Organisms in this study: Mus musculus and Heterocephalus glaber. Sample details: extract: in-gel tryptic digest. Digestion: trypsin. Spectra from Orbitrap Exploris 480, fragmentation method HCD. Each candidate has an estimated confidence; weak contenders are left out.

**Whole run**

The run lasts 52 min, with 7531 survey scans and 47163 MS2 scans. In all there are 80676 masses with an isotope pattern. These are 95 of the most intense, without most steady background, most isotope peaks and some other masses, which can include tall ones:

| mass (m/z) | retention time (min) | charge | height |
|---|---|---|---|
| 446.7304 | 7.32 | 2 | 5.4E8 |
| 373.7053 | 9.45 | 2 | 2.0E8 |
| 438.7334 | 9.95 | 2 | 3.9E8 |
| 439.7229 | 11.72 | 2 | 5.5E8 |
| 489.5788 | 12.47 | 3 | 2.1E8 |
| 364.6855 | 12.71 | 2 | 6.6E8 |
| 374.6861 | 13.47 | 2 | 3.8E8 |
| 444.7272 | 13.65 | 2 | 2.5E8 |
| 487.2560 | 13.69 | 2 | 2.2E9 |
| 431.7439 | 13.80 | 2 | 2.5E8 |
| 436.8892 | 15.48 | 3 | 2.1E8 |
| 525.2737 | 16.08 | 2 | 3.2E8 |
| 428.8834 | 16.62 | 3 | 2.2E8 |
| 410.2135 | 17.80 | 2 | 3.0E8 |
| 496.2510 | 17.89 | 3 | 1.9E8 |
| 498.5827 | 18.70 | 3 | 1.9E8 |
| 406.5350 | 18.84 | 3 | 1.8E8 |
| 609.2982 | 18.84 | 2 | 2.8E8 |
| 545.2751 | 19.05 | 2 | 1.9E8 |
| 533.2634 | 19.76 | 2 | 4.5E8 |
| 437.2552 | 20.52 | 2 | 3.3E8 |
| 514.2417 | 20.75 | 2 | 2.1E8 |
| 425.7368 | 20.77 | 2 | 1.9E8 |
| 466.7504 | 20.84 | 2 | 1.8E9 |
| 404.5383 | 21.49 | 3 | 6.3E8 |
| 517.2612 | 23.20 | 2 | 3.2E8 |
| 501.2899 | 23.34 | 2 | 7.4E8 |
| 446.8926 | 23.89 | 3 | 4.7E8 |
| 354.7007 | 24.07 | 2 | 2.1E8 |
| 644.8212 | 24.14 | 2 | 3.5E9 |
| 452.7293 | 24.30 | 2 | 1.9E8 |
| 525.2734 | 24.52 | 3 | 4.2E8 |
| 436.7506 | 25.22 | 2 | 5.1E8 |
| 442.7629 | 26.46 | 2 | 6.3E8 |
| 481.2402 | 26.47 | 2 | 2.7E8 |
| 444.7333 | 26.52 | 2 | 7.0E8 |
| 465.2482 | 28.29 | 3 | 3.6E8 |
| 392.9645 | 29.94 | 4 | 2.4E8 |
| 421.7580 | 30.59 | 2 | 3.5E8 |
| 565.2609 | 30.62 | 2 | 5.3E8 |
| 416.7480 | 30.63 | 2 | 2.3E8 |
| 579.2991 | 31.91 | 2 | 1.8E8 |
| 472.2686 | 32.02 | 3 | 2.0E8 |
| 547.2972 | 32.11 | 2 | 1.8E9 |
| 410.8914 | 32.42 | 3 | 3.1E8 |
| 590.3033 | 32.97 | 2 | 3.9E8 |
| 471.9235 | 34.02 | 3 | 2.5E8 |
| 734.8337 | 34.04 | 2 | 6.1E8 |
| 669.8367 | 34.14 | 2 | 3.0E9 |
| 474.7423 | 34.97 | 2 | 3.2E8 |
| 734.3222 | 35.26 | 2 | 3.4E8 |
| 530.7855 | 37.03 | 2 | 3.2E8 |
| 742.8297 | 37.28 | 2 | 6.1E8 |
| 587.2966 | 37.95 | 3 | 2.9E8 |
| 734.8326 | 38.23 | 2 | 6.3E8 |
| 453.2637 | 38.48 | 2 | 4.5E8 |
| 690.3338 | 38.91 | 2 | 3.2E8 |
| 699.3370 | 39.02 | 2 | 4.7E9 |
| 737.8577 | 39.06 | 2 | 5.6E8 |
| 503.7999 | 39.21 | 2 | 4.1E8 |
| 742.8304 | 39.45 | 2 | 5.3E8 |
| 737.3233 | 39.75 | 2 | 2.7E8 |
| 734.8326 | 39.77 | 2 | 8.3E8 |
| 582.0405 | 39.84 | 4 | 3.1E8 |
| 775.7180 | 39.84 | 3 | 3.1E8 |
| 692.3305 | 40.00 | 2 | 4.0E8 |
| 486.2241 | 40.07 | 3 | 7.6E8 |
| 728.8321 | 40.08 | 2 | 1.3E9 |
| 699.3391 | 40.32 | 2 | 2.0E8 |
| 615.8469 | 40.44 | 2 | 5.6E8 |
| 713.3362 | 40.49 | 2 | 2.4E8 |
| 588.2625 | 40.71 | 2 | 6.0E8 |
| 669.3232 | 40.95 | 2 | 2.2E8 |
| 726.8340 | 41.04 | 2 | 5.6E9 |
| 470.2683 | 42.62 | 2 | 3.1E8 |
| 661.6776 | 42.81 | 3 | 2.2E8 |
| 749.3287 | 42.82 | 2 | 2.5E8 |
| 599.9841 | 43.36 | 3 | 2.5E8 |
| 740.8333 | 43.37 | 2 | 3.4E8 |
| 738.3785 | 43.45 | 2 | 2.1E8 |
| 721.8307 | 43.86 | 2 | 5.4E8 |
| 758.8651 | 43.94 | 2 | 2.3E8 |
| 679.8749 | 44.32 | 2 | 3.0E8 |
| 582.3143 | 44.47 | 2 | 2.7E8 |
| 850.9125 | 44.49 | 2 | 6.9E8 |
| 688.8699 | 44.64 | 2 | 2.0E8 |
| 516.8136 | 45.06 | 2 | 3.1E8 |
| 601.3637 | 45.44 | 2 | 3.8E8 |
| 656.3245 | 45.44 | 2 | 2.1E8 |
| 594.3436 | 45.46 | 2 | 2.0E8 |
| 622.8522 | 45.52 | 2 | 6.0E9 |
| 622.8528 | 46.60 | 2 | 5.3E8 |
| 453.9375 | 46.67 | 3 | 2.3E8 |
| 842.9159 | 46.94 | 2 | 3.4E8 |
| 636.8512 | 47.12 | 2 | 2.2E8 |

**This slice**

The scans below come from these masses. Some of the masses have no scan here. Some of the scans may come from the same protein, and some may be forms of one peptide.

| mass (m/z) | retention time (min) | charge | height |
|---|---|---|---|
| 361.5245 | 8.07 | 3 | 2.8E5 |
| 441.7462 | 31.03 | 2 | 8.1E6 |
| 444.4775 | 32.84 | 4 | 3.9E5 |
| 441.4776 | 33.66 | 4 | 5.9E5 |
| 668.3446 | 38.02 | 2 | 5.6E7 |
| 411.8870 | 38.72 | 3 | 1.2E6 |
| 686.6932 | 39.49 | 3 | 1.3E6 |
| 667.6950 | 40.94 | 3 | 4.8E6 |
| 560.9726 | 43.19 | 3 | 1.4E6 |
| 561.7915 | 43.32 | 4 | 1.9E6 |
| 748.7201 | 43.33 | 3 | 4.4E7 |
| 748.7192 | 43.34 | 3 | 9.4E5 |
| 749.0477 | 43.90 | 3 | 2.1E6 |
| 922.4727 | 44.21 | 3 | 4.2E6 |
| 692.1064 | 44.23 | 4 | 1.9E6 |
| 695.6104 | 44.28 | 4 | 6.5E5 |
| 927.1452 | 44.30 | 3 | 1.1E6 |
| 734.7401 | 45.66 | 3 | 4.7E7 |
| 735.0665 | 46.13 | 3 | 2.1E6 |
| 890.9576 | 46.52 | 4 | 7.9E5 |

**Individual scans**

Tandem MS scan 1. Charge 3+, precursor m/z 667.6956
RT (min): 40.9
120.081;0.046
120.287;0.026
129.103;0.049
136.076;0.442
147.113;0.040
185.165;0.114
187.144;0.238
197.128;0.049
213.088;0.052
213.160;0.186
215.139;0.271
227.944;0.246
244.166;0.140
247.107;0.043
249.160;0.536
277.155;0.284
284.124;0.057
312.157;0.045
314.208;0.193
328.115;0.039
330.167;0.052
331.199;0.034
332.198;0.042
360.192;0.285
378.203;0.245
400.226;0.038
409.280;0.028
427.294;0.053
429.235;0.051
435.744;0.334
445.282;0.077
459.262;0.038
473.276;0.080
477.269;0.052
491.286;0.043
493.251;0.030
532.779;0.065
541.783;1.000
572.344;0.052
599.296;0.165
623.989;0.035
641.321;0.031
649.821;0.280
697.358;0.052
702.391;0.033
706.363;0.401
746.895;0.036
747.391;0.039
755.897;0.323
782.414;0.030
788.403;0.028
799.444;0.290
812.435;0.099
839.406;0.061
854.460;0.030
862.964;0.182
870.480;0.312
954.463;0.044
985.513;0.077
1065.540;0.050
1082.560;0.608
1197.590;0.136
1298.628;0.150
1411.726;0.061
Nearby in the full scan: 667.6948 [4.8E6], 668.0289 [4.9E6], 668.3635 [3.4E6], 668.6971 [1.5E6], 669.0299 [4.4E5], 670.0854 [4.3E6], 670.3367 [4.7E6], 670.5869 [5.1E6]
Peak annotations:
ion	m/z
y1-H2O	129.103
imm. Y	136.076
y1	147.113
internal-LV-CO	185.165
internal-TL-CO	187.144
internal-TL-H2O	197.128
internal-DP	213.088
internal-LV	213.160
internal-TL	215.139
y2	244.166
a2	249.160
b2	277.155
internal-PDA	284.124
internal-LTD-H2O	312.157
internal-TLV	314.208
internal-DPD	328.115
internal-LTD	330.167
y3	331.199
b3-H2O	360.192
b3	378.203
y7(2+)	400.226
internal-TLVL	427.294
internal-VLTD	429.235
y8(2+)	435.744
b4-H2O	473.276
internal-YTLV	477.269
b4	491.286
y10-H2O(2+)	532.779
y10(2+)	541.783
b5-H2O	572.344
y11(2+)	599.296
y12(2+)	649.821
y13-H2O(2+)	697.358
y6	702.391
y13(2+)	706.363
y14-H2O(2+)	746.895
y14-NH3(2+)	747.391
y14(2+)	755.897
y7-NH3	782.414
y7	799.444
y15(2+)	812.435
y16(2+)	862.964
y8	870.480
y9	985.513
y10-NH3	1065.540
y10	1082.560
y11	1197.590
y12	1298.628
y13	1411.726
What it could be:
#1 LYTLVLTDPDAPSRQSPK	confident
Protein: Phosphatidylethanolamine-binding protein 1 (PEBP1, A0A0P6IWS9, Heterocephalus glaber)

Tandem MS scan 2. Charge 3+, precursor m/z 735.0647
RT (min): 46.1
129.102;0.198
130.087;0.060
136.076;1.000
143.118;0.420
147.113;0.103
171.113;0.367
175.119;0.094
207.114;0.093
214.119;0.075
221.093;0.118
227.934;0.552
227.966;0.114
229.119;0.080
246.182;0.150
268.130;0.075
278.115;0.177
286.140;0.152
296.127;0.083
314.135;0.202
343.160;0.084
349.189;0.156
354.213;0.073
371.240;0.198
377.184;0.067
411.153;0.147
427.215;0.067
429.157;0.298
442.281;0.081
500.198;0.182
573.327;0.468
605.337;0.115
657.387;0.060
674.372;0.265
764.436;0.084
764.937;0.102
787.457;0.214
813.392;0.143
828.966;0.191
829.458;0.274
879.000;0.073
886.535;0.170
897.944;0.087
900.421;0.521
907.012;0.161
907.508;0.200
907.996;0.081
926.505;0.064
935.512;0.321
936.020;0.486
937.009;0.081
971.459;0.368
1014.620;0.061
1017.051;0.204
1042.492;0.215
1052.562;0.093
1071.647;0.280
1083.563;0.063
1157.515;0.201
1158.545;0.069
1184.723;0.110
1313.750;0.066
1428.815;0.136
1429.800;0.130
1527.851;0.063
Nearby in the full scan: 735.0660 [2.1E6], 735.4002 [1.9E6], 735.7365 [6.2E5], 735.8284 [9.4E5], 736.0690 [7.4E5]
Peak annotations:
ion	m/z
y1-H2O	129.102
y1-NH3	130.087
imm. Y	136.076
a2	143.118
y1	147.113
b2	171.113
internal-GGV	214.119
internal-YG	221.093
internal-VE	229.119
y2	246.182
internal-GVE-H2O	268.130
internal-YGG	278.115
internal-GVE	286.140
internal-GGVE	343.160
internal-YGGV	377.184
y5	573.327
y12(2+)	657.387
y6	674.372
y14(2+)	764.436
y14(2+) M+1	764.937
y7	787.457
y15(2+)	828.966
y8	886.535
y17(2+)	907.012
y17(2+) M+1	907.508
y18-H2O(2+)	926.505
y18(2+)	935.512
y18(2+) M+1	936.020
y9	1014.620
y19(2+)	1017.051
y20(2+)	1052.562
y10	1071.647
y11	1184.723
y12	1313.750
y13	1428.815
y14	1527.851
What it could be:
#1 VAYGGVEVDELGKVLTPTQ[Deamidated]VK	fairly confident
Protein: Phosphatidylethanolamine-binding protein 1 (PEBP1, A0A0P6IWS9, Heterocephalus glaber)

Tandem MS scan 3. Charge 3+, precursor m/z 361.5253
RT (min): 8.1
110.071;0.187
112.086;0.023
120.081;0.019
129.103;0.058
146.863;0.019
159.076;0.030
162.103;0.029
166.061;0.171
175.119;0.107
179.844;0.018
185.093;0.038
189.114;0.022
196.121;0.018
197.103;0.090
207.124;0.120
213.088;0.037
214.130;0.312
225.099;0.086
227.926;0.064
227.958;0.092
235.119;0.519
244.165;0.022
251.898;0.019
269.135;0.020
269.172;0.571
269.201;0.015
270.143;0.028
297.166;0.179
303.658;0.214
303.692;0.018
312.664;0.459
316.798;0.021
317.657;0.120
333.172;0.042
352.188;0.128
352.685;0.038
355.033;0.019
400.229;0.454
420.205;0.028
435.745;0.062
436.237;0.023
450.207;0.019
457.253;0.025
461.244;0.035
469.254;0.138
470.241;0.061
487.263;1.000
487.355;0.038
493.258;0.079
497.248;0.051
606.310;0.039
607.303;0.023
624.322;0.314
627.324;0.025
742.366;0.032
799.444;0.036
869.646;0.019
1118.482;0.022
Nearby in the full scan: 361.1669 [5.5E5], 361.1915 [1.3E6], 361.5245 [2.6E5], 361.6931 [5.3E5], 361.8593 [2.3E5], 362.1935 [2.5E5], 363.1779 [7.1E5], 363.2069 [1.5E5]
Compared with scan 1, the neutral mass is about 918.51 Da lighter. Shared peaks include that scan's y2, y7, y7(2+) and y8(2+).
Peak annotations:
ion	m/z
imm. R-NH3	112.086
y1-H2O	129.103
a2	185.093
b2	213.088
y2	244.165
b6-H2O(2+)	303.658
b6(2+)	312.664
y7(2+)	400.229
b8(2+)	420.205
y8(2+)	435.745
internal-PSRQ	469.254
y9(2+)	493.258
y7	799.444
What it could be:
#1 PDAPSRQSPK	confident
Protein: Phosphatidylethanolamine-binding protein 1 (PEBP1, A0A0P6IWS9, Heterocephalus glaber)

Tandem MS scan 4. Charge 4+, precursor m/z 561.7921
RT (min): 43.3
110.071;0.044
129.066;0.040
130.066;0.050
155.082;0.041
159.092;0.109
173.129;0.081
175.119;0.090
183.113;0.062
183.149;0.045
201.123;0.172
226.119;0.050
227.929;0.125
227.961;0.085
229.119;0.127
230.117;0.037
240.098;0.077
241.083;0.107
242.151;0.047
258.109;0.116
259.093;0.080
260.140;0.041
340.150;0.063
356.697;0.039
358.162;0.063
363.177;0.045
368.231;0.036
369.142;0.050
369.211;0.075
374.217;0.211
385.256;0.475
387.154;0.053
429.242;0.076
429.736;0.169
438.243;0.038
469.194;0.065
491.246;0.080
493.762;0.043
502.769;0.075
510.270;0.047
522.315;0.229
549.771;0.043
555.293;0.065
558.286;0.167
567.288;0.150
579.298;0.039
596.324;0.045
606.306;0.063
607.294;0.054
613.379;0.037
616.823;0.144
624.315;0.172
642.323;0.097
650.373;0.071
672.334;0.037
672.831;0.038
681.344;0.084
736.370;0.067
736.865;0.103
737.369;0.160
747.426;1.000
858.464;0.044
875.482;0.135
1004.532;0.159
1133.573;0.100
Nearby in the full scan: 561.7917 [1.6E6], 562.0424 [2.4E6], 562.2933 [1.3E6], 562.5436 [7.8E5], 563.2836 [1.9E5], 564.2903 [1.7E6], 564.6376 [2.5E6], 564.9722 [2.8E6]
Peak annotations:
ion	m/z
imm. H	110.071
internal-GP	155.082
imm. W	159.092
internal-LS-CO	173.129
y1	175.119
internal-LS-H2O	183.113
internal-LS	201.123
internal-QP	226.119
internal-EV	229.119
internal-QE-H2O	240.098
internal-EE-H2O	241.083
internal-LQ	242.151
internal-QE	258.109
internal-EE	259.093
a2	260.140
internal-EVE-H2O	340.150
internal-EVE	358.162
internal-PQH	363.177
y3-NH3	368.231
internal-EEQ-H2O	369.142
internal-TGPL	369.211
y6(2+)	374.217
y3	385.256
internal-EEQ	387.154
y7-NH3(2+)	429.736
y7(2+)	438.243
y8-H2O(2+)	493.762
y8(2+)	502.769
y4	522.315
b5	555.293
y9-H2O(2+)	558.286
y9(2+)	567.288
y10(2+)	616.823
b6-H2O	624.315
b6	642.323
y5	650.373
y11-H2O(2+)	672.334
y11-NH3(2+)	672.831
y11(2+)	681.344
y12-H2O(2+)	736.370
y12-NH3(2+)	736.865
y12-NH3(2+) M+1	737.369
y6	747.426
y7-NH3	858.464
y7	875.482
y8	1004.532
y9	1133.573
What it could be:
#1 WTGPLSLQEVEEQPQHPLR	confident
Protein: Phosphatidylethanolamine-binding protein 1 (PEBP1, A0A0P6IWS9, Heterocephalus glaber)

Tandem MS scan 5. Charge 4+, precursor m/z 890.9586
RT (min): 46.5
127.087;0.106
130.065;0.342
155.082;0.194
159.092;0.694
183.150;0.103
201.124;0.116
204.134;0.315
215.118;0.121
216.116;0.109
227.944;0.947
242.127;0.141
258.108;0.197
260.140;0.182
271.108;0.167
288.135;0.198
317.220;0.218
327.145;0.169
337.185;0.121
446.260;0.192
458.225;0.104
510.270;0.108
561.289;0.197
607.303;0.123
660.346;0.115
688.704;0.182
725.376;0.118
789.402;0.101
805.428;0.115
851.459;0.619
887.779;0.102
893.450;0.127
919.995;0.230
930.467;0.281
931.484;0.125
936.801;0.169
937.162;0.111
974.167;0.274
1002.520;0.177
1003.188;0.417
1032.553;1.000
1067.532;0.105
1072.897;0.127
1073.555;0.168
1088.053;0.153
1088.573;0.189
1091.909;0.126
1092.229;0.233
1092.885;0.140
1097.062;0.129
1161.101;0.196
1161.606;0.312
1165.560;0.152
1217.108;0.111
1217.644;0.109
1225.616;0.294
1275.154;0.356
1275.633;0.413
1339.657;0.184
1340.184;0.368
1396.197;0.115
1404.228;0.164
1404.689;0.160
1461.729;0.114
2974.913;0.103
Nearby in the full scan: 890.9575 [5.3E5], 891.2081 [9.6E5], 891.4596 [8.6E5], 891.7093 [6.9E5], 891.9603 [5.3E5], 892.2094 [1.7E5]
Relative to scan 4, this peptide measures about 1316.67 Da heavier. Moved by the same mass, divided by the ion's charge: scan 4's y6(2+) to 1032.553 (y19(2+) here), y8(2+) to 1161.101 (y21(2+) here), y9(2+) to 1225.616 (y22(2+) here), y10(2+) to 1275.154 (y23(2+) here), y11(2+) to 1339.657 (y24(2+) here).
Peak annotations:
ion	m/z
internal-GP-CO	127.087
internal-GP	155.082
imm. W	159.092
internal-LS	201.124
y2	204.134
y4-NH3(2+)	215.118
internal-QE	258.108
a2	260.140
b2	288.135
y3	317.220
b3-H2O	327.145
y4	446.260
internal-SLQE	458.225
y5	561.289
y6	660.346
y19(3+)	688.704
y7	789.402
y16(2+)	851.459
y24(3+)	893.450
y17(2+)	919.995
b16(2+)	930.467
y10	1002.520
y19(2+)	1032.553
y29(3+)	1072.897
y20-NH3(2+)	1088.053
y30(3+)	1091.909
y21(2+)	1161.101
y21(2+) M+1	1161.606
y11	1165.560
y22-NH3(2+)	1217.108
y22(2+)	1225.616
y23(2+)	1275.154
y24(2+)	1339.657
What it could be:
#1 WTGPLSLQEVEEQPQHPLRVAYGGVEVDELGK	confident
Protein: Phosphatidylethanolamine-binding protein 1 (PEBP1, A0A0P6IWS9, Heterocephalus glaber)

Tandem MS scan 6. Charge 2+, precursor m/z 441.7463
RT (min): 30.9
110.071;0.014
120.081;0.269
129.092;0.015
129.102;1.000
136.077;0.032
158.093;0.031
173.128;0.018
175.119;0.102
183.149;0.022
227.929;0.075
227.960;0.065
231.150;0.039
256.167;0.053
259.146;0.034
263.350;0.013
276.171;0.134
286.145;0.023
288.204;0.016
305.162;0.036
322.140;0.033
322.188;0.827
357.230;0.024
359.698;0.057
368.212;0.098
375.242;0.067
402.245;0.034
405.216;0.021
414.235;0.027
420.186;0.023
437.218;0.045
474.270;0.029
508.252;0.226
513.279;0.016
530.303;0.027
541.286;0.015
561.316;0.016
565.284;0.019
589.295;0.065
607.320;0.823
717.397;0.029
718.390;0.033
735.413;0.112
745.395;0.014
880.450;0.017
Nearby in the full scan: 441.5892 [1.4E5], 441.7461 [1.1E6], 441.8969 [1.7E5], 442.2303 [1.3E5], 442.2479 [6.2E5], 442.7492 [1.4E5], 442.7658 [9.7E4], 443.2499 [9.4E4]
Peak annotations:
ion	m/z
imm. F	120.081
y1-NH3	158.093
y1	175.119
b2-NH3	259.146
b2	276.171
y2-NH3	305.162
y2	322.188
b3-H2O	357.230
y6-NH3(2+)	359.698
y6(2+)	368.212
b3	375.242
internal-KVAD	414.235
y3-NH3	420.186
y3	437.218
y4	508.252
y5	607.320
y6-NH3	718.390
y6	735.413
What it could be:
#1 FKVADFR	confident
Protein: Phosphatidylethanolamine-binding protein 1 (PEBP1, A0A0P6IWS9, Heterocephalus glaber)

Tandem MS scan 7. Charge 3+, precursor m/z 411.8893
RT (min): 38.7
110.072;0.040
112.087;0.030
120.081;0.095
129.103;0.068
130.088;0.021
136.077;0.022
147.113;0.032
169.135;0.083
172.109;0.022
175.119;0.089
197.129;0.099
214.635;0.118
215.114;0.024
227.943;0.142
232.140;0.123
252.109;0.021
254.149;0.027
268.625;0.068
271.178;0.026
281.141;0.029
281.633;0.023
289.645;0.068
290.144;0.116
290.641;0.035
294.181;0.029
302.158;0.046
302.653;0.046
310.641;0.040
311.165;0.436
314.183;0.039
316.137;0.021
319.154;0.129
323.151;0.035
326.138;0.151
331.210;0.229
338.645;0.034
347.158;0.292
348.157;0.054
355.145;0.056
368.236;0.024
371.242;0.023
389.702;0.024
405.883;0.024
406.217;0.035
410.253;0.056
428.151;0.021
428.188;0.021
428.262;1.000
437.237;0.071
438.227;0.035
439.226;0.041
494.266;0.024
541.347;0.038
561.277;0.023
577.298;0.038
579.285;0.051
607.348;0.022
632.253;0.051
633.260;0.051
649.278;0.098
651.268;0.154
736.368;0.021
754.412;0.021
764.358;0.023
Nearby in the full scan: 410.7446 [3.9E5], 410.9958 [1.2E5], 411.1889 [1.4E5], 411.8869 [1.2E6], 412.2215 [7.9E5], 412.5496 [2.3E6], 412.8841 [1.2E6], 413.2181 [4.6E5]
Peak annotations: -
What it could be: no peptide assigned

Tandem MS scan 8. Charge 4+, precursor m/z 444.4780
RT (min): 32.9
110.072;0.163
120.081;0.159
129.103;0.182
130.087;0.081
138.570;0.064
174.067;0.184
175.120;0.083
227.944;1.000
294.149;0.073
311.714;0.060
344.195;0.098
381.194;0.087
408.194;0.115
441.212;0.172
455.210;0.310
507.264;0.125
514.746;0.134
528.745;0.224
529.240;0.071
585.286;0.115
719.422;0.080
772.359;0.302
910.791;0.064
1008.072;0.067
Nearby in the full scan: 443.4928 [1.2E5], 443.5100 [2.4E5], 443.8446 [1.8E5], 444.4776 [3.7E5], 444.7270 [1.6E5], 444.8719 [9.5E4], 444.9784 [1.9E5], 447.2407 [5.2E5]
Peak annotations:
ion	m/z
imm. H	110.072
imm. F	120.081
y1-H2O	129.103
y1-NH3	130.087
y2	294.149
y3-CH4SO	344.195
y3	408.194
b6(2+)	455.210
y4	507.264
b7(2+)	528.745
b8(2+)	585.286
y6	719.422
b5	772.359
What it could be:
#1 FREW[Oxidation]HHFLVVNM[Oxidation]K	leaning
Protein: Phosphatidylethanolamine-binding protein 1 (PEBP1, A0A0P6IWS9, Heterocephalus glaber), if the peptide is right

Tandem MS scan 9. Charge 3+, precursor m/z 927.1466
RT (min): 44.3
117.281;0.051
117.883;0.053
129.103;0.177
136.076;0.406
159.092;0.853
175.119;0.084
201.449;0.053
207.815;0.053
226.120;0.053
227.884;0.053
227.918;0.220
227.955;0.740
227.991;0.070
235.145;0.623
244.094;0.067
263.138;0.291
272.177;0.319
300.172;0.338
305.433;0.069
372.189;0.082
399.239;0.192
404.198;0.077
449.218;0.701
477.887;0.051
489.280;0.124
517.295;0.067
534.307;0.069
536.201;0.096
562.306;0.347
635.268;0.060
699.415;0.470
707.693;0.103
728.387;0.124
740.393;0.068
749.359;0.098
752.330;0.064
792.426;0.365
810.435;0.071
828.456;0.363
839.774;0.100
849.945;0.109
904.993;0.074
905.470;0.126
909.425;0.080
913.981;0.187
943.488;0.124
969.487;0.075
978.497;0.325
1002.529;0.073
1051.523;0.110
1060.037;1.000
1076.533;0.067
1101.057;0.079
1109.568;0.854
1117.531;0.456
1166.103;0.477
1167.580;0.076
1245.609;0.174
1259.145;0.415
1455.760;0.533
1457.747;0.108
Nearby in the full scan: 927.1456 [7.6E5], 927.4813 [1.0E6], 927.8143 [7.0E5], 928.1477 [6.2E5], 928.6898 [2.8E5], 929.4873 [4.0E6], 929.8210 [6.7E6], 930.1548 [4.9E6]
Peak annotations:
ion	m/z
imm. Y	136.076
imm. W	159.092
y1	175.119
a2	235.145
internal-QD	244.094
b2	263.138
internal-WL-CO	272.177
internal-WL	300.172
internal-QDK	372.189
internal-VWL	399.239
b3	449.218
y4	489.280
a4	534.307
internal-YEQD	536.201
b4	562.306
y6	699.415
y12(2+)	728.387
y13(2+)	792.426
y7	828.456
y14(2+)	849.945
y15-NH3(2+)	905.470
y15(2+)	913.981
y8	943.488
y16-H2O(2+)	969.487
y16(2+)	978.497
y17-NH3(2+)	1051.523
y17(2+)	1060.037
y18-NH3(2+)	1101.057
y18(2+)	1109.568
y9	1117.531
y19(2+)	1166.103
y10	1245.609
y20(2+)	1259.145
y12	1455.760
What it could be:
#1 YVWLVYEQDKPLKC[Propionamide]DEPILSNR	fairly confident
Protein: Phosphatidylethanolamine-binding protein 1 (PEBP1, A0A0P6IWS9, Heterocephalus glaber)

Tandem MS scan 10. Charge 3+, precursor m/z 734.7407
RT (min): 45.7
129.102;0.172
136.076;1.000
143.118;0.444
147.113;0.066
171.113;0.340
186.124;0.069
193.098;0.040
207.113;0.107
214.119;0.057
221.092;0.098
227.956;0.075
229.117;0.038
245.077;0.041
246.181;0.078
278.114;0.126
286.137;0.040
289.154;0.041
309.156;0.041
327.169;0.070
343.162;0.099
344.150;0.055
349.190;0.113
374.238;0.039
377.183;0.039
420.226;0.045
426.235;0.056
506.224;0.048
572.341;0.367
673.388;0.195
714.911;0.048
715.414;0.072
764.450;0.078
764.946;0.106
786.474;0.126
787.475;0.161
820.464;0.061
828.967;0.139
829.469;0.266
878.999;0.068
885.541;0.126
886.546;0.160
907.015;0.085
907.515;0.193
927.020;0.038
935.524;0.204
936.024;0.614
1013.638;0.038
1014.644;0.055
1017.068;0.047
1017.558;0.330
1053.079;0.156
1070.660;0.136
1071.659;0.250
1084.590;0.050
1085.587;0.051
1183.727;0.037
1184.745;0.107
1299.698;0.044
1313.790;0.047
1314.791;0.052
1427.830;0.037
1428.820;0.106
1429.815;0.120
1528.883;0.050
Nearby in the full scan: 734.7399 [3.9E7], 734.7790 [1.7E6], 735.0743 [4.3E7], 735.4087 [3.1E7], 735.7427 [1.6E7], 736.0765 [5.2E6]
Compared with scan 2, the neutral mass is about 0.97 Da lighter. Shared peaks include that scan's b2, y1 and y2. Moved by the same mass: scan 2's y5 to 572.341, y6 to 673.388, y7 to 786.474, y9 to 1013.638, y10 to 1070.660.
Peak annotations:
ion	m/z
y1-H2O	129.102
imm. Y	136.076
a2	143.118
y1	147.113
b2	171.113
internal-GGV	214.119
y2	246.181
internal-YGG	278.114
internal-PTQ-H2O	309.156
internal-PTQ	327.169
internal-GGVE	343.162
y3	374.238
internal-YGGV	377.183
internal-PTQV	426.235
y5	572.341
y6	673.388
y7	786.474
y8	885.541
y9	1013.638
y10	1070.660
What it could be:
#1 VAYGGVEVDELGKVLTPTQVK	confident
Protein: Phosphatidylethanolamine-binding protein 1 (PEBP1, A0A0P6IWS9, Heterocephalus glaber)

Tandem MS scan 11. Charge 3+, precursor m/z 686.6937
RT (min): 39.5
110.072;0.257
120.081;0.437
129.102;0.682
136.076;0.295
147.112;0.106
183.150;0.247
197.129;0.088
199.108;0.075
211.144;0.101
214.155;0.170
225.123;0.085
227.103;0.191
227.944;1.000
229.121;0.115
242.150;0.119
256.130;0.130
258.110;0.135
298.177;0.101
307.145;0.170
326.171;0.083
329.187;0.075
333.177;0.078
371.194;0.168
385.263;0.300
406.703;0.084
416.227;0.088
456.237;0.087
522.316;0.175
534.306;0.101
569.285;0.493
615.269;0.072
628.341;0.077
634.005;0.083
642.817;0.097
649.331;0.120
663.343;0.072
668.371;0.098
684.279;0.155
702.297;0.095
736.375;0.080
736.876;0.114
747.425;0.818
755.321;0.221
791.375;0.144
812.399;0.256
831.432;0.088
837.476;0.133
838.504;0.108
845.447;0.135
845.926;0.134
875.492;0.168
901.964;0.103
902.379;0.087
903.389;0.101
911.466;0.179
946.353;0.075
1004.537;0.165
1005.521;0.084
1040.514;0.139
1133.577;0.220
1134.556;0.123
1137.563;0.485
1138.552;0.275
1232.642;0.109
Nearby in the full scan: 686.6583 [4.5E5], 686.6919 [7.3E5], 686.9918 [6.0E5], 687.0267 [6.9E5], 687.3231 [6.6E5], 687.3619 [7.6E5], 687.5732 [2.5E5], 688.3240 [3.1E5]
Relative to scan 4, the neutral mass is about 186.08 Da lighter. The peaks in common include that scan's y3, y4, y6, y7, y8 and y9. Shifted by that mass: that scan's b6 to 456.237 (b5 here).
Peak annotations:
ion	m/z
imm. H	110.072
b3	256.130
internal-PLS	298.177
internal-LQE	371.194
y3	385.263
b5	456.237
y4	522.316
y16(3+)	634.005
y12-H2O(2+)	736.375
y12-H2O(2+) M+1	736.876
y6	747.425
y14(2+)	845.447
y7	875.492
y15(2+)	901.964
y8	1004.537
y9	1133.577
y10	1232.642
What it could be:
#1 TGPLSLQEVEEQPQHPLR	confident
Protein: Phosphatidylethanolamine-binding protein 1 (PEBP1, A0A0P6IWS9, Heterocephalus glaber)

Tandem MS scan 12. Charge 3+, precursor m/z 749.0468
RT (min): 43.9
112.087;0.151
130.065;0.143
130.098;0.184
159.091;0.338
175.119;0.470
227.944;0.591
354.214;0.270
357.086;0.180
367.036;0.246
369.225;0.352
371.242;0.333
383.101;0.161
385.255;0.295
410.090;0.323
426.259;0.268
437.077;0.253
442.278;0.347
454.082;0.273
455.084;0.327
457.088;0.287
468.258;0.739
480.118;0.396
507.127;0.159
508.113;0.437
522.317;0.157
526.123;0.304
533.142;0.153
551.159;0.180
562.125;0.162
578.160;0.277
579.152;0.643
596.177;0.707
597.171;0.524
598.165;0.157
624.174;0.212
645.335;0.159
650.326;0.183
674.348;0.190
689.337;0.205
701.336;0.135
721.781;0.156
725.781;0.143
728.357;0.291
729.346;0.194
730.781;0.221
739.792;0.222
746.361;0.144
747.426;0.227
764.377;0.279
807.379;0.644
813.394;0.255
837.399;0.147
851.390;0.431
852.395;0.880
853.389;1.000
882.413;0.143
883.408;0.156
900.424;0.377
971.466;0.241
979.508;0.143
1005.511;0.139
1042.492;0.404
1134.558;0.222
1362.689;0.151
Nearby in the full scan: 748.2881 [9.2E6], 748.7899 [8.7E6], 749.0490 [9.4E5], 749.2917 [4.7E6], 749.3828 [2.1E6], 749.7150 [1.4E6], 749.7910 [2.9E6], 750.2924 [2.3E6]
Compared with scan 4, this peptide measures about 0.98 Da heavier. Shared peaks include that scan's y1, y3, y4 and y6. Moved by the same mass: that scan's y8 to 1005.511, y9 to 1134.558.
Peak annotations:
ion	m/z
imm. R-NH3	112.087
imm. W	159.091
y1	175.119
y3	385.255
y4	522.317
y6	747.426
y14-NH3(2+)	837.399
y17(2+)	979.508
y8	1005.511
y9	1134.558
y11	1362.689
What it could be:
#1 WTGPLSLQEVEEQ[Deamidated]PQHPLR	fairly confident
Protein: Phosphatidylethanolamine-binding protein 1 (PEBP1, A0A0P6IWS9, Heterocephalus glaber)

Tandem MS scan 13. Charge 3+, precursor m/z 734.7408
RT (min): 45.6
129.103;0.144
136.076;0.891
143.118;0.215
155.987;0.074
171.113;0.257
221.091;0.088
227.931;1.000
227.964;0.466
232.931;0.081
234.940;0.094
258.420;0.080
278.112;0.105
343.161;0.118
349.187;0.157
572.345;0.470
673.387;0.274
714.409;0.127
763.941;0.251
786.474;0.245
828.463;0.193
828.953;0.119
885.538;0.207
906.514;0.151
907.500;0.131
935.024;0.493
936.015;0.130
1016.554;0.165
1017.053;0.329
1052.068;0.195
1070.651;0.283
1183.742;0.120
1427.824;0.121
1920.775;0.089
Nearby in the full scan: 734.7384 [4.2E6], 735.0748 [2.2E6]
Same precursor as scan 10 and at about the same time. Shared peaks include that scan's b2, y5, y6, y7, y8 and y10.
Peak annotations:
ion	m/z
y1-H2O	129.103
imm. Y	136.076
a2	143.118
b2	171.113
internal-YG	221.091
internal-YGG	278.112
internal-GGVE	343.161
y5	572.345
y6	673.387
y13(2+)	714.409
y14(2+)	763.941
y7	786.474
y15(2+)	828.463
y8	885.538
y17(2+)	906.514
y18(2+)	935.024
y19(2+)	1016.554
y19(2+) M+1	1017.053
y20(2+)	1052.068
y10	1070.651
y11	1183.742
y13	1427.824
What it could be:
#1 VAYGGVEVDELGKVLTPTQVK	confident
Protein: Phosphatidylethanolamine-binding protein 1 (PEBP1, A0A0P6IWS9, Heterocephalus glaber)

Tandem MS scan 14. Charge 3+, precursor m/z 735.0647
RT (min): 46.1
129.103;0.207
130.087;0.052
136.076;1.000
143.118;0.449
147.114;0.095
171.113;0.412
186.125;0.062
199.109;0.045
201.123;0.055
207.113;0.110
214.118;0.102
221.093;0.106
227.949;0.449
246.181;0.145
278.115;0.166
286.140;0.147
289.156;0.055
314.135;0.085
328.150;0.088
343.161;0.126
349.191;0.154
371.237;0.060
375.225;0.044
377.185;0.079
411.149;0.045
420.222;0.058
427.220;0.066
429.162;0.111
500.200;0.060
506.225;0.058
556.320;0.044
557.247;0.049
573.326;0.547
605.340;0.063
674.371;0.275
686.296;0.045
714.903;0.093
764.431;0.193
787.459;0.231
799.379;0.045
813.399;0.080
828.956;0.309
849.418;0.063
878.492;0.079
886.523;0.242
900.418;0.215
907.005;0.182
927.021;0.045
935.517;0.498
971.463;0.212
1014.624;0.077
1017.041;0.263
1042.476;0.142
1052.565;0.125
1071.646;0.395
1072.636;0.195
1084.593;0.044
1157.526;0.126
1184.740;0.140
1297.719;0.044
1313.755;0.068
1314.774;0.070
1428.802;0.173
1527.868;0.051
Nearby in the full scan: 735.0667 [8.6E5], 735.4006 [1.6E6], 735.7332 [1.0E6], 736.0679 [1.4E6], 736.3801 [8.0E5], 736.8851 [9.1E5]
Same precursor as scan 2 and at about the same time. The peaks in common include that scan's y13, y14, y14(2+), y15(2+), y17(2+), y18(2+), y19(2+) and y20(2+).
Peak annotations:
ion	m/z
y1-H2O	129.103
y1-NH3	130.087
imm. Y	136.076
a2	143.118
y1	147.114
b2	171.113
internal-GK	186.125
internal-TP	199.109
internal-GGV	214.118
internal-YG	221.093
y2	246.181
internal-YGG	278.115
internal-GVE	286.140
internal-PTQ[Deamidated]	328.150
internal-GGVE	343.161
y3	375.225
internal-YGGV	377.185
internal-PTQ[Deamidated]V	427.220
y5	573.326
y6	674.371
y13(2+)	714.903
y14(2+)	764.431
y7	787.459
y15(2+)	828.956
y16(2+)	878.492
y8	886.523
y17(2+)	907.005
y18(2+)	935.517
y9	1014.624
y19(2+)	1017.041
y20(2+)	1052.565
y10	1071.646
y11	1184.740
y12	1313.755
y13	1428.802
y14	1527.868
What it could be:
#1 VAYGGVEVDELGKVLTPTQ[Deamidated]VK	confident
Protein: Phosphatidylethanolamine-binding protein 1 (PEBP1, A0A0P6IWS9, Heterocephalus glaber)

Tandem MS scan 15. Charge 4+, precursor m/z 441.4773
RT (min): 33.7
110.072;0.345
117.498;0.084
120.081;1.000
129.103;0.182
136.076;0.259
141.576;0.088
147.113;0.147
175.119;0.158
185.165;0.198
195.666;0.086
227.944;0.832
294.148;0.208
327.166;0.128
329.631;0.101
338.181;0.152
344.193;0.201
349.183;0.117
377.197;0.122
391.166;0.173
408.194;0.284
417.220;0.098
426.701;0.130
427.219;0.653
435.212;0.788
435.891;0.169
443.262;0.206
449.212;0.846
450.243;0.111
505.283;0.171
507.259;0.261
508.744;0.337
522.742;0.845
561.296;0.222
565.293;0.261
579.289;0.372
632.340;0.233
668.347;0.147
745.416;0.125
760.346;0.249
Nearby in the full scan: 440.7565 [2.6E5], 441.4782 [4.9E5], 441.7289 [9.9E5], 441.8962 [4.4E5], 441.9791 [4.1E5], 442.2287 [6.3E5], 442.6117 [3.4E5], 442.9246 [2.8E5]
Peak annotations:
ion	m/z
imm. H	110.072
imm. F	120.081
y1-H2O	129.103
y1	147.113
y2	294.148
y3-CH4SO	344.193
y3-NH3	391.166
y3	408.194
y4-CH4SO	443.262
b6(2+)	449.212
y4	507.259
b7(2+)	522.742
b8(2+)	579.289
b5	760.346
What it could be:
#1 FREW[Trp->Kynurenin]HHFLVVNM[Oxidation]K	leaning
Protein: Phosphatidylethanolamine-binding protein 1 (PEBP1, A0A0P6IWS9, Heterocephalus glaber), if the peptide is right

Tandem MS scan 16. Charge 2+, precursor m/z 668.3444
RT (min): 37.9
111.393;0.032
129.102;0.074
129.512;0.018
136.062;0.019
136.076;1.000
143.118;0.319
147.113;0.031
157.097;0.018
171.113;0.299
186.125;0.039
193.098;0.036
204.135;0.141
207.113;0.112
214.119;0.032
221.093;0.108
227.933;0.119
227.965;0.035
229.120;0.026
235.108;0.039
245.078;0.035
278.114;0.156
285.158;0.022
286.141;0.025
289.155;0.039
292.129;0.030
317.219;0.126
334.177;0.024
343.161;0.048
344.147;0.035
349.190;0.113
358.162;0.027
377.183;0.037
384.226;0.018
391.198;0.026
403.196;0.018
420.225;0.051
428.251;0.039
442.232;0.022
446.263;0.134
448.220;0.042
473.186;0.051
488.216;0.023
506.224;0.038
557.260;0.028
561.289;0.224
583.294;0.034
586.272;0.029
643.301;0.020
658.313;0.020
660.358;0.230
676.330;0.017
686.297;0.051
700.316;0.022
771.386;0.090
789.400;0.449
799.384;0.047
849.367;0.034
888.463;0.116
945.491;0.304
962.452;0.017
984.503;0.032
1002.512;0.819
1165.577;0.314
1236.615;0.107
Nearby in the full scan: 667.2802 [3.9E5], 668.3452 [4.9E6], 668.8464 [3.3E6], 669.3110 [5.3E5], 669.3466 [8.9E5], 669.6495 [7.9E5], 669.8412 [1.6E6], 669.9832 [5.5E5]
Against scan 10, this peptide measures about 866.53 Da lighter. Recurring here: scan 10's b2 and y1. Moved by the same mass: that scan's y10 to 204.135 (y2 here).
Peak annotations:
ion	m/z
y1-H2O	129.102
imm. Y	136.076
a2	143.118
y1	147.113
internal-GV	157.097
b2	171.113
y2-H2O	186.125
internal-YG-CO	193.098
y2	204.135
internal-AY-CO	207.113
internal-GGV	214.119
internal-YG	221.093
internal-VE	229.120
internal-AY	235.108
internal-DE	245.078
internal-YGG	278.114
internal-GVE	286.141
internal-AYG	292.129
y3	317.219
b3	334.177
internal-GGVE	343.161
internal-EVD	344.147
internal-DEL	358.162
internal-YGGV	377.183
b4	391.198
a5	420.225
y4-H2O	428.251
y4	446.263
b5	448.220
internal-EVDE	473.186
y5	561.289
y11(2+)	583.294
y6	660.358
b7	676.330
y7-H2O	771.386
y7	789.400
y8	888.463
y9	945.491
y10-H2O	984.503
y10	1002.512
y11	1165.577
y12	1236.615
What it could be:
#1 VAYGGVEVDELGK	confident
Protein: Phosphatidylethanolamine-binding protein 1 (PEBP1, A0A0P6IWS9, Heterocephalus glaber)

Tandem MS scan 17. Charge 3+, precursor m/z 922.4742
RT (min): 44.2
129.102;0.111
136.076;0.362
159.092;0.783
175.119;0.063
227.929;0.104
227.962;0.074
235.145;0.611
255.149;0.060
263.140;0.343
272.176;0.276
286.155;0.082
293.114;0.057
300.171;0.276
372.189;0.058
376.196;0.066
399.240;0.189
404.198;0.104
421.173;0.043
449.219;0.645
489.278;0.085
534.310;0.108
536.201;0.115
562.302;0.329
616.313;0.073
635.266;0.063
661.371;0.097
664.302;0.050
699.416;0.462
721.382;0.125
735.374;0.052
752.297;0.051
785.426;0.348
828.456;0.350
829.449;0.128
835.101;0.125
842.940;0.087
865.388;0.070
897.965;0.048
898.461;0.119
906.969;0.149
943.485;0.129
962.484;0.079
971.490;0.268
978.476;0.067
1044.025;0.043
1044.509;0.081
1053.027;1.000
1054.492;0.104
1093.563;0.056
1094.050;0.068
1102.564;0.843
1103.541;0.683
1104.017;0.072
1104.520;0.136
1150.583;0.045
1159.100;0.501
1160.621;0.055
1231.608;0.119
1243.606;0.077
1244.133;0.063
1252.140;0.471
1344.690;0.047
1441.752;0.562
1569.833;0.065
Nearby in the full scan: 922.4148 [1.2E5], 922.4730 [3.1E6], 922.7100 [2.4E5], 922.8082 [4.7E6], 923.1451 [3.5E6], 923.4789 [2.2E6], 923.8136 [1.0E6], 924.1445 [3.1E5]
Relative to scan 9, this peptide measures about 14.02 Da lighter. The peaks in common include that scan's b2, b3, b4, y1, y4, y6, y7 and y8. Moved by the same mass, divided by the ion's charge: that scan's y10 to 1231.608, y12 to 1441.752, y12(2+) to 721.382, y13(2+) to 785.426, y14(2+) to 842.940.
Peak annotations:
ion	m/z
imm. Y	136.076
imm. W	159.092
y1	175.119
a2	235.145
b2	263.140
internal-WL-CO	272.176
internal-VW	286.155
internal-YE	293.114
internal-WL	300.171
internal-QDK	372.189
y3	376.196
internal-VWL	399.240
internal-YEQ	421.173
b3	449.219
y4	489.278
a4	534.310
internal-YEQD	536.201
b4	562.302
y10(2+)	616.313
b5	661.371
y6	699.416
y12(2+)	721.382
y13(2+)	785.426
y7	828.456
y20(3+)	835.101
y14(2+)	842.940
y15-H2O(2+)	897.965
y15-NH3(2+)	898.461
y15(2+)	906.969
y8	943.485
y16-H2O(2+)	962.484
y16(2+)	971.490
y17-H2O(2+)	1044.025
y17-NH3(2+)	1044.509
y17(2+)	1053.027
y18-H2O(2+)	1093.563
y18-NH3(2+)	1094.050
y18(2+)	1102.564
y19-NH3(2+)	1150.583
y19(2+)	1159.100
y10	1231.608
y20(2+)	1252.140
y11	1344.690
y12	1441.752
y13	1569.833
What it could be:
#1 YVWLVYEQDKPLKC[Carbamidomethyl]DEPILSNR	confident
Protein: Phosphatidylethanolamine-binding protein 1 (PEBP1, A0A0P6IWS9, Heterocephalus glaber)

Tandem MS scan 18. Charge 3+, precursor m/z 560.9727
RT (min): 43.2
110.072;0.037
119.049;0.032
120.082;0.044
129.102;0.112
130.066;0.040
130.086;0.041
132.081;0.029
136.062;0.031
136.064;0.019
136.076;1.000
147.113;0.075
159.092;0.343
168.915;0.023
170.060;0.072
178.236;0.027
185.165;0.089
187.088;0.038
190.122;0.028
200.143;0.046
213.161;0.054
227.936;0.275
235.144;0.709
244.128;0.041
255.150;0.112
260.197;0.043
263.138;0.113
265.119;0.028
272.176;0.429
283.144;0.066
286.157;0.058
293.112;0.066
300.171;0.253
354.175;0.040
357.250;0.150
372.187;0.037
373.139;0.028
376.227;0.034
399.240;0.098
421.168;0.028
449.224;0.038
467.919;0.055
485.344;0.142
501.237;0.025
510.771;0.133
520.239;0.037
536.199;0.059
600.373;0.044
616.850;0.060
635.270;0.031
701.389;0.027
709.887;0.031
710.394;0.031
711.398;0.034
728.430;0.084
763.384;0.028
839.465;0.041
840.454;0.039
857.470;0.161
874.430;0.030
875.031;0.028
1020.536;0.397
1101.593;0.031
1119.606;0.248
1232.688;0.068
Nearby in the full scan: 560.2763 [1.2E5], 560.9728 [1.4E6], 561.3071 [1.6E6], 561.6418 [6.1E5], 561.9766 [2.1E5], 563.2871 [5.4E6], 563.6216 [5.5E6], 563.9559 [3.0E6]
Compared with scan 17, the neutral mass is about 1084.50 Da lighter. The peaks in common include scan 17's b2. Shifted by that mass, divided by the ion's charge: scan 17's y12 to 357.250 (y3 here), y17(2+) to 510.771 (y8(2+) here), y19(2+) to 616.850 (y10(2+) here), y20(2+) to 709.887 (y11(2+) here).
Peak annotations:
ion	m/z
y1-H2O	129.102
y1-NH3	130.086
imm. Y	136.076
y1	147.113
imm. W	159.092
internal-LV-CO	185.165
internal-LV	213.161
a2	235.144
internal-DK	244.128
y2	260.197
b2	263.138
internal-YE-CO	265.119
internal-WL-CO	272.176
internal-VW	286.157
internal-YE	293.112
internal-WL	300.171
y3	357.250
internal-QDK	372.187
internal-VWL	399.240
y4	485.344
y8(2+)	510.771
internal-VYEQ	520.239
internal-YEQD	536.199
y5	600.373
y10(2+)	616.850
y11(2+)	709.887
y11(2+) M+1	710.394
y6-NH3	711.398
y6	728.430
y7-H2O	839.465
y7-NH3	840.454
y7	857.470
y8	1020.536
y9-H2O	1101.593
y9	1119.606
y10	1232.688
What it could be:
#1 YVWLVYEQDKPLK	confident
Protein: Phosphatidylethanolamine-binding protein 1 (PEBP1, A0A0P6IWS9, Heterocephalus glaber)

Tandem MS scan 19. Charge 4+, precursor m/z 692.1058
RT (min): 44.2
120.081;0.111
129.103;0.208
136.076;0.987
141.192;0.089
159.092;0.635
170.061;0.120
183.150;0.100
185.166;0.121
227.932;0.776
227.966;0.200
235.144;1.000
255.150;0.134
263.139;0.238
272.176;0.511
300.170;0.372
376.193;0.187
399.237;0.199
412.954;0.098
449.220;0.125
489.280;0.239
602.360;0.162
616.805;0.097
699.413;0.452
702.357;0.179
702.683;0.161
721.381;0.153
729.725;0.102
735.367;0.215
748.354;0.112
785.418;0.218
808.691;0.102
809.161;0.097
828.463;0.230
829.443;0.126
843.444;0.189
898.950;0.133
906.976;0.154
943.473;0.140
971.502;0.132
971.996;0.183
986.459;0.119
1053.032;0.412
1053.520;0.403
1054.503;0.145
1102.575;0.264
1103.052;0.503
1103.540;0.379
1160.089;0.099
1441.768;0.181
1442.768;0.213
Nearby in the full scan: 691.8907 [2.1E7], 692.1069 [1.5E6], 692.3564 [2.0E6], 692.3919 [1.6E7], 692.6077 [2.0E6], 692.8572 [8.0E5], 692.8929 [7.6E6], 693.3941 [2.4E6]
Same neutral mass as scan 17, at another charge and at about the same time. The peaks in common include scan 17's y8, y12, y12(2+), y13(2+), y15(2+), y16(2+), y17(2+) and y18(2+).
Peak annotations:
ion	m/z
imm. Y	136.076
imm. W	159.092
a2	235.144
b2	263.139
internal-WL-CO	272.176
internal-WL	300.170
y3	376.193
b3	449.220
y4	489.280
y5	602.360
y6	699.413
y17(3+)	702.357
y12(2+)	721.381
y18(3+)	735.367
y13(2+)	785.418
y7	828.463
y15(2+)	906.976
y8	943.473
y16(2+)	971.502
y16(2+) M+1	971.996
y17(2+)	1053.032
y18(2+)	1102.575
y12	1441.768
y12 M+1	1442.768
What it could be:
#1 YVWLVYEQDKPLKC[Carbamidomethyl]DEPILSNR	confident
Protein: Phosphatidylethanolamine-binding protein 1 (PEBP1, A0A0P6IWS9, Heterocephalus glaber)

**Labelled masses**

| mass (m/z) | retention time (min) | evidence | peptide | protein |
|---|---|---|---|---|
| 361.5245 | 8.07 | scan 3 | PDAPSRQSPK | PEBP1 |
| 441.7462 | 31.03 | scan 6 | FKVADFR | PEBP1 |
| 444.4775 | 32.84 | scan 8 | FREW[Oxidation]HHFLVVNM[Oxidation]K (uncertain) | PEBP1, if the peptide is right |
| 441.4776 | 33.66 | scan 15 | FREW[Trp->Kynurenin]HHFLVVNM[Oxidation]K (uncertain) | PEBP1, if the peptide is right |
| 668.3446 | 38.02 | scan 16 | VAYGGVEVDELGK | PEBP1 |
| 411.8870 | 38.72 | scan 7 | unassigned | - |
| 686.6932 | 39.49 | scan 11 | TGPLSLQEVEEQPQHPLR | PEBP1 |
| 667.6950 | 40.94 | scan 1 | LYTLVLTDPDAPSRQSPK | PEBP1 |
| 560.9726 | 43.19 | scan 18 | YVWLVYEQDKPLK | PEBP1 |
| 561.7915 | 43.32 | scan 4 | WTGPLSLQEVEEQPQHPLR | PEBP1 |
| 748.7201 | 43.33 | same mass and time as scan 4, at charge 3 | WTGPLSLQEVEEQPQHPLR | PEBP1 |
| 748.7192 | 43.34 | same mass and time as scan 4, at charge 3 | WTGPLSLQEVEEQPQHPLR | PEBP1 |
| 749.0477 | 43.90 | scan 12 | WTGPLSLQEVEEQ[Deamidated]PQHPLR | PEBP1 |
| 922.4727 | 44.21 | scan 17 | YVWLVYEQDKPLKC[Carbamidomethyl]DEPILSNR | PEBP1 |
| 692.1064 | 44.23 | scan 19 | YVWLVYEQDKPLKC[Carbamidomethyl]DEPILSNR | PEBP1 |
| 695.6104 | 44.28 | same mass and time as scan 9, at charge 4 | YVWLVYEQDKPLKC[Propionamide]DEPILSNR | PEBP1 |
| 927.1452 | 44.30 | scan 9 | YVWLVYEQDKPLKC[Propionamide]DEPILSNR | PEBP1 |
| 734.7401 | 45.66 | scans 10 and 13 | VAYGGVEVDELGKVLTPTQVK | PEBP1 |
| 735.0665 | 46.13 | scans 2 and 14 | VAYGGVEVDELGKVLTPTQ[Deamidated]VK | PEBP1 |
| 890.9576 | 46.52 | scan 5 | WTGPLSLQEVEEQPQHPLRVAYGGVEVDELGK | PEBP1 |

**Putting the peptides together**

- Scans 1, 2, 3, 4, 5, 6, 9, 10, 11, 12, 13, 14, 16, 17, 18 and 19: 10 peptides of Phosphatidylethanolamine-binding protein 1 (PEBP1, A0A0P6IWS9, Heterocephalus glaber). These scans cover residues 8-47, 63-80, 120-141 and 149-155 of its 187 residues. Scans 8 and 15 may belong here too.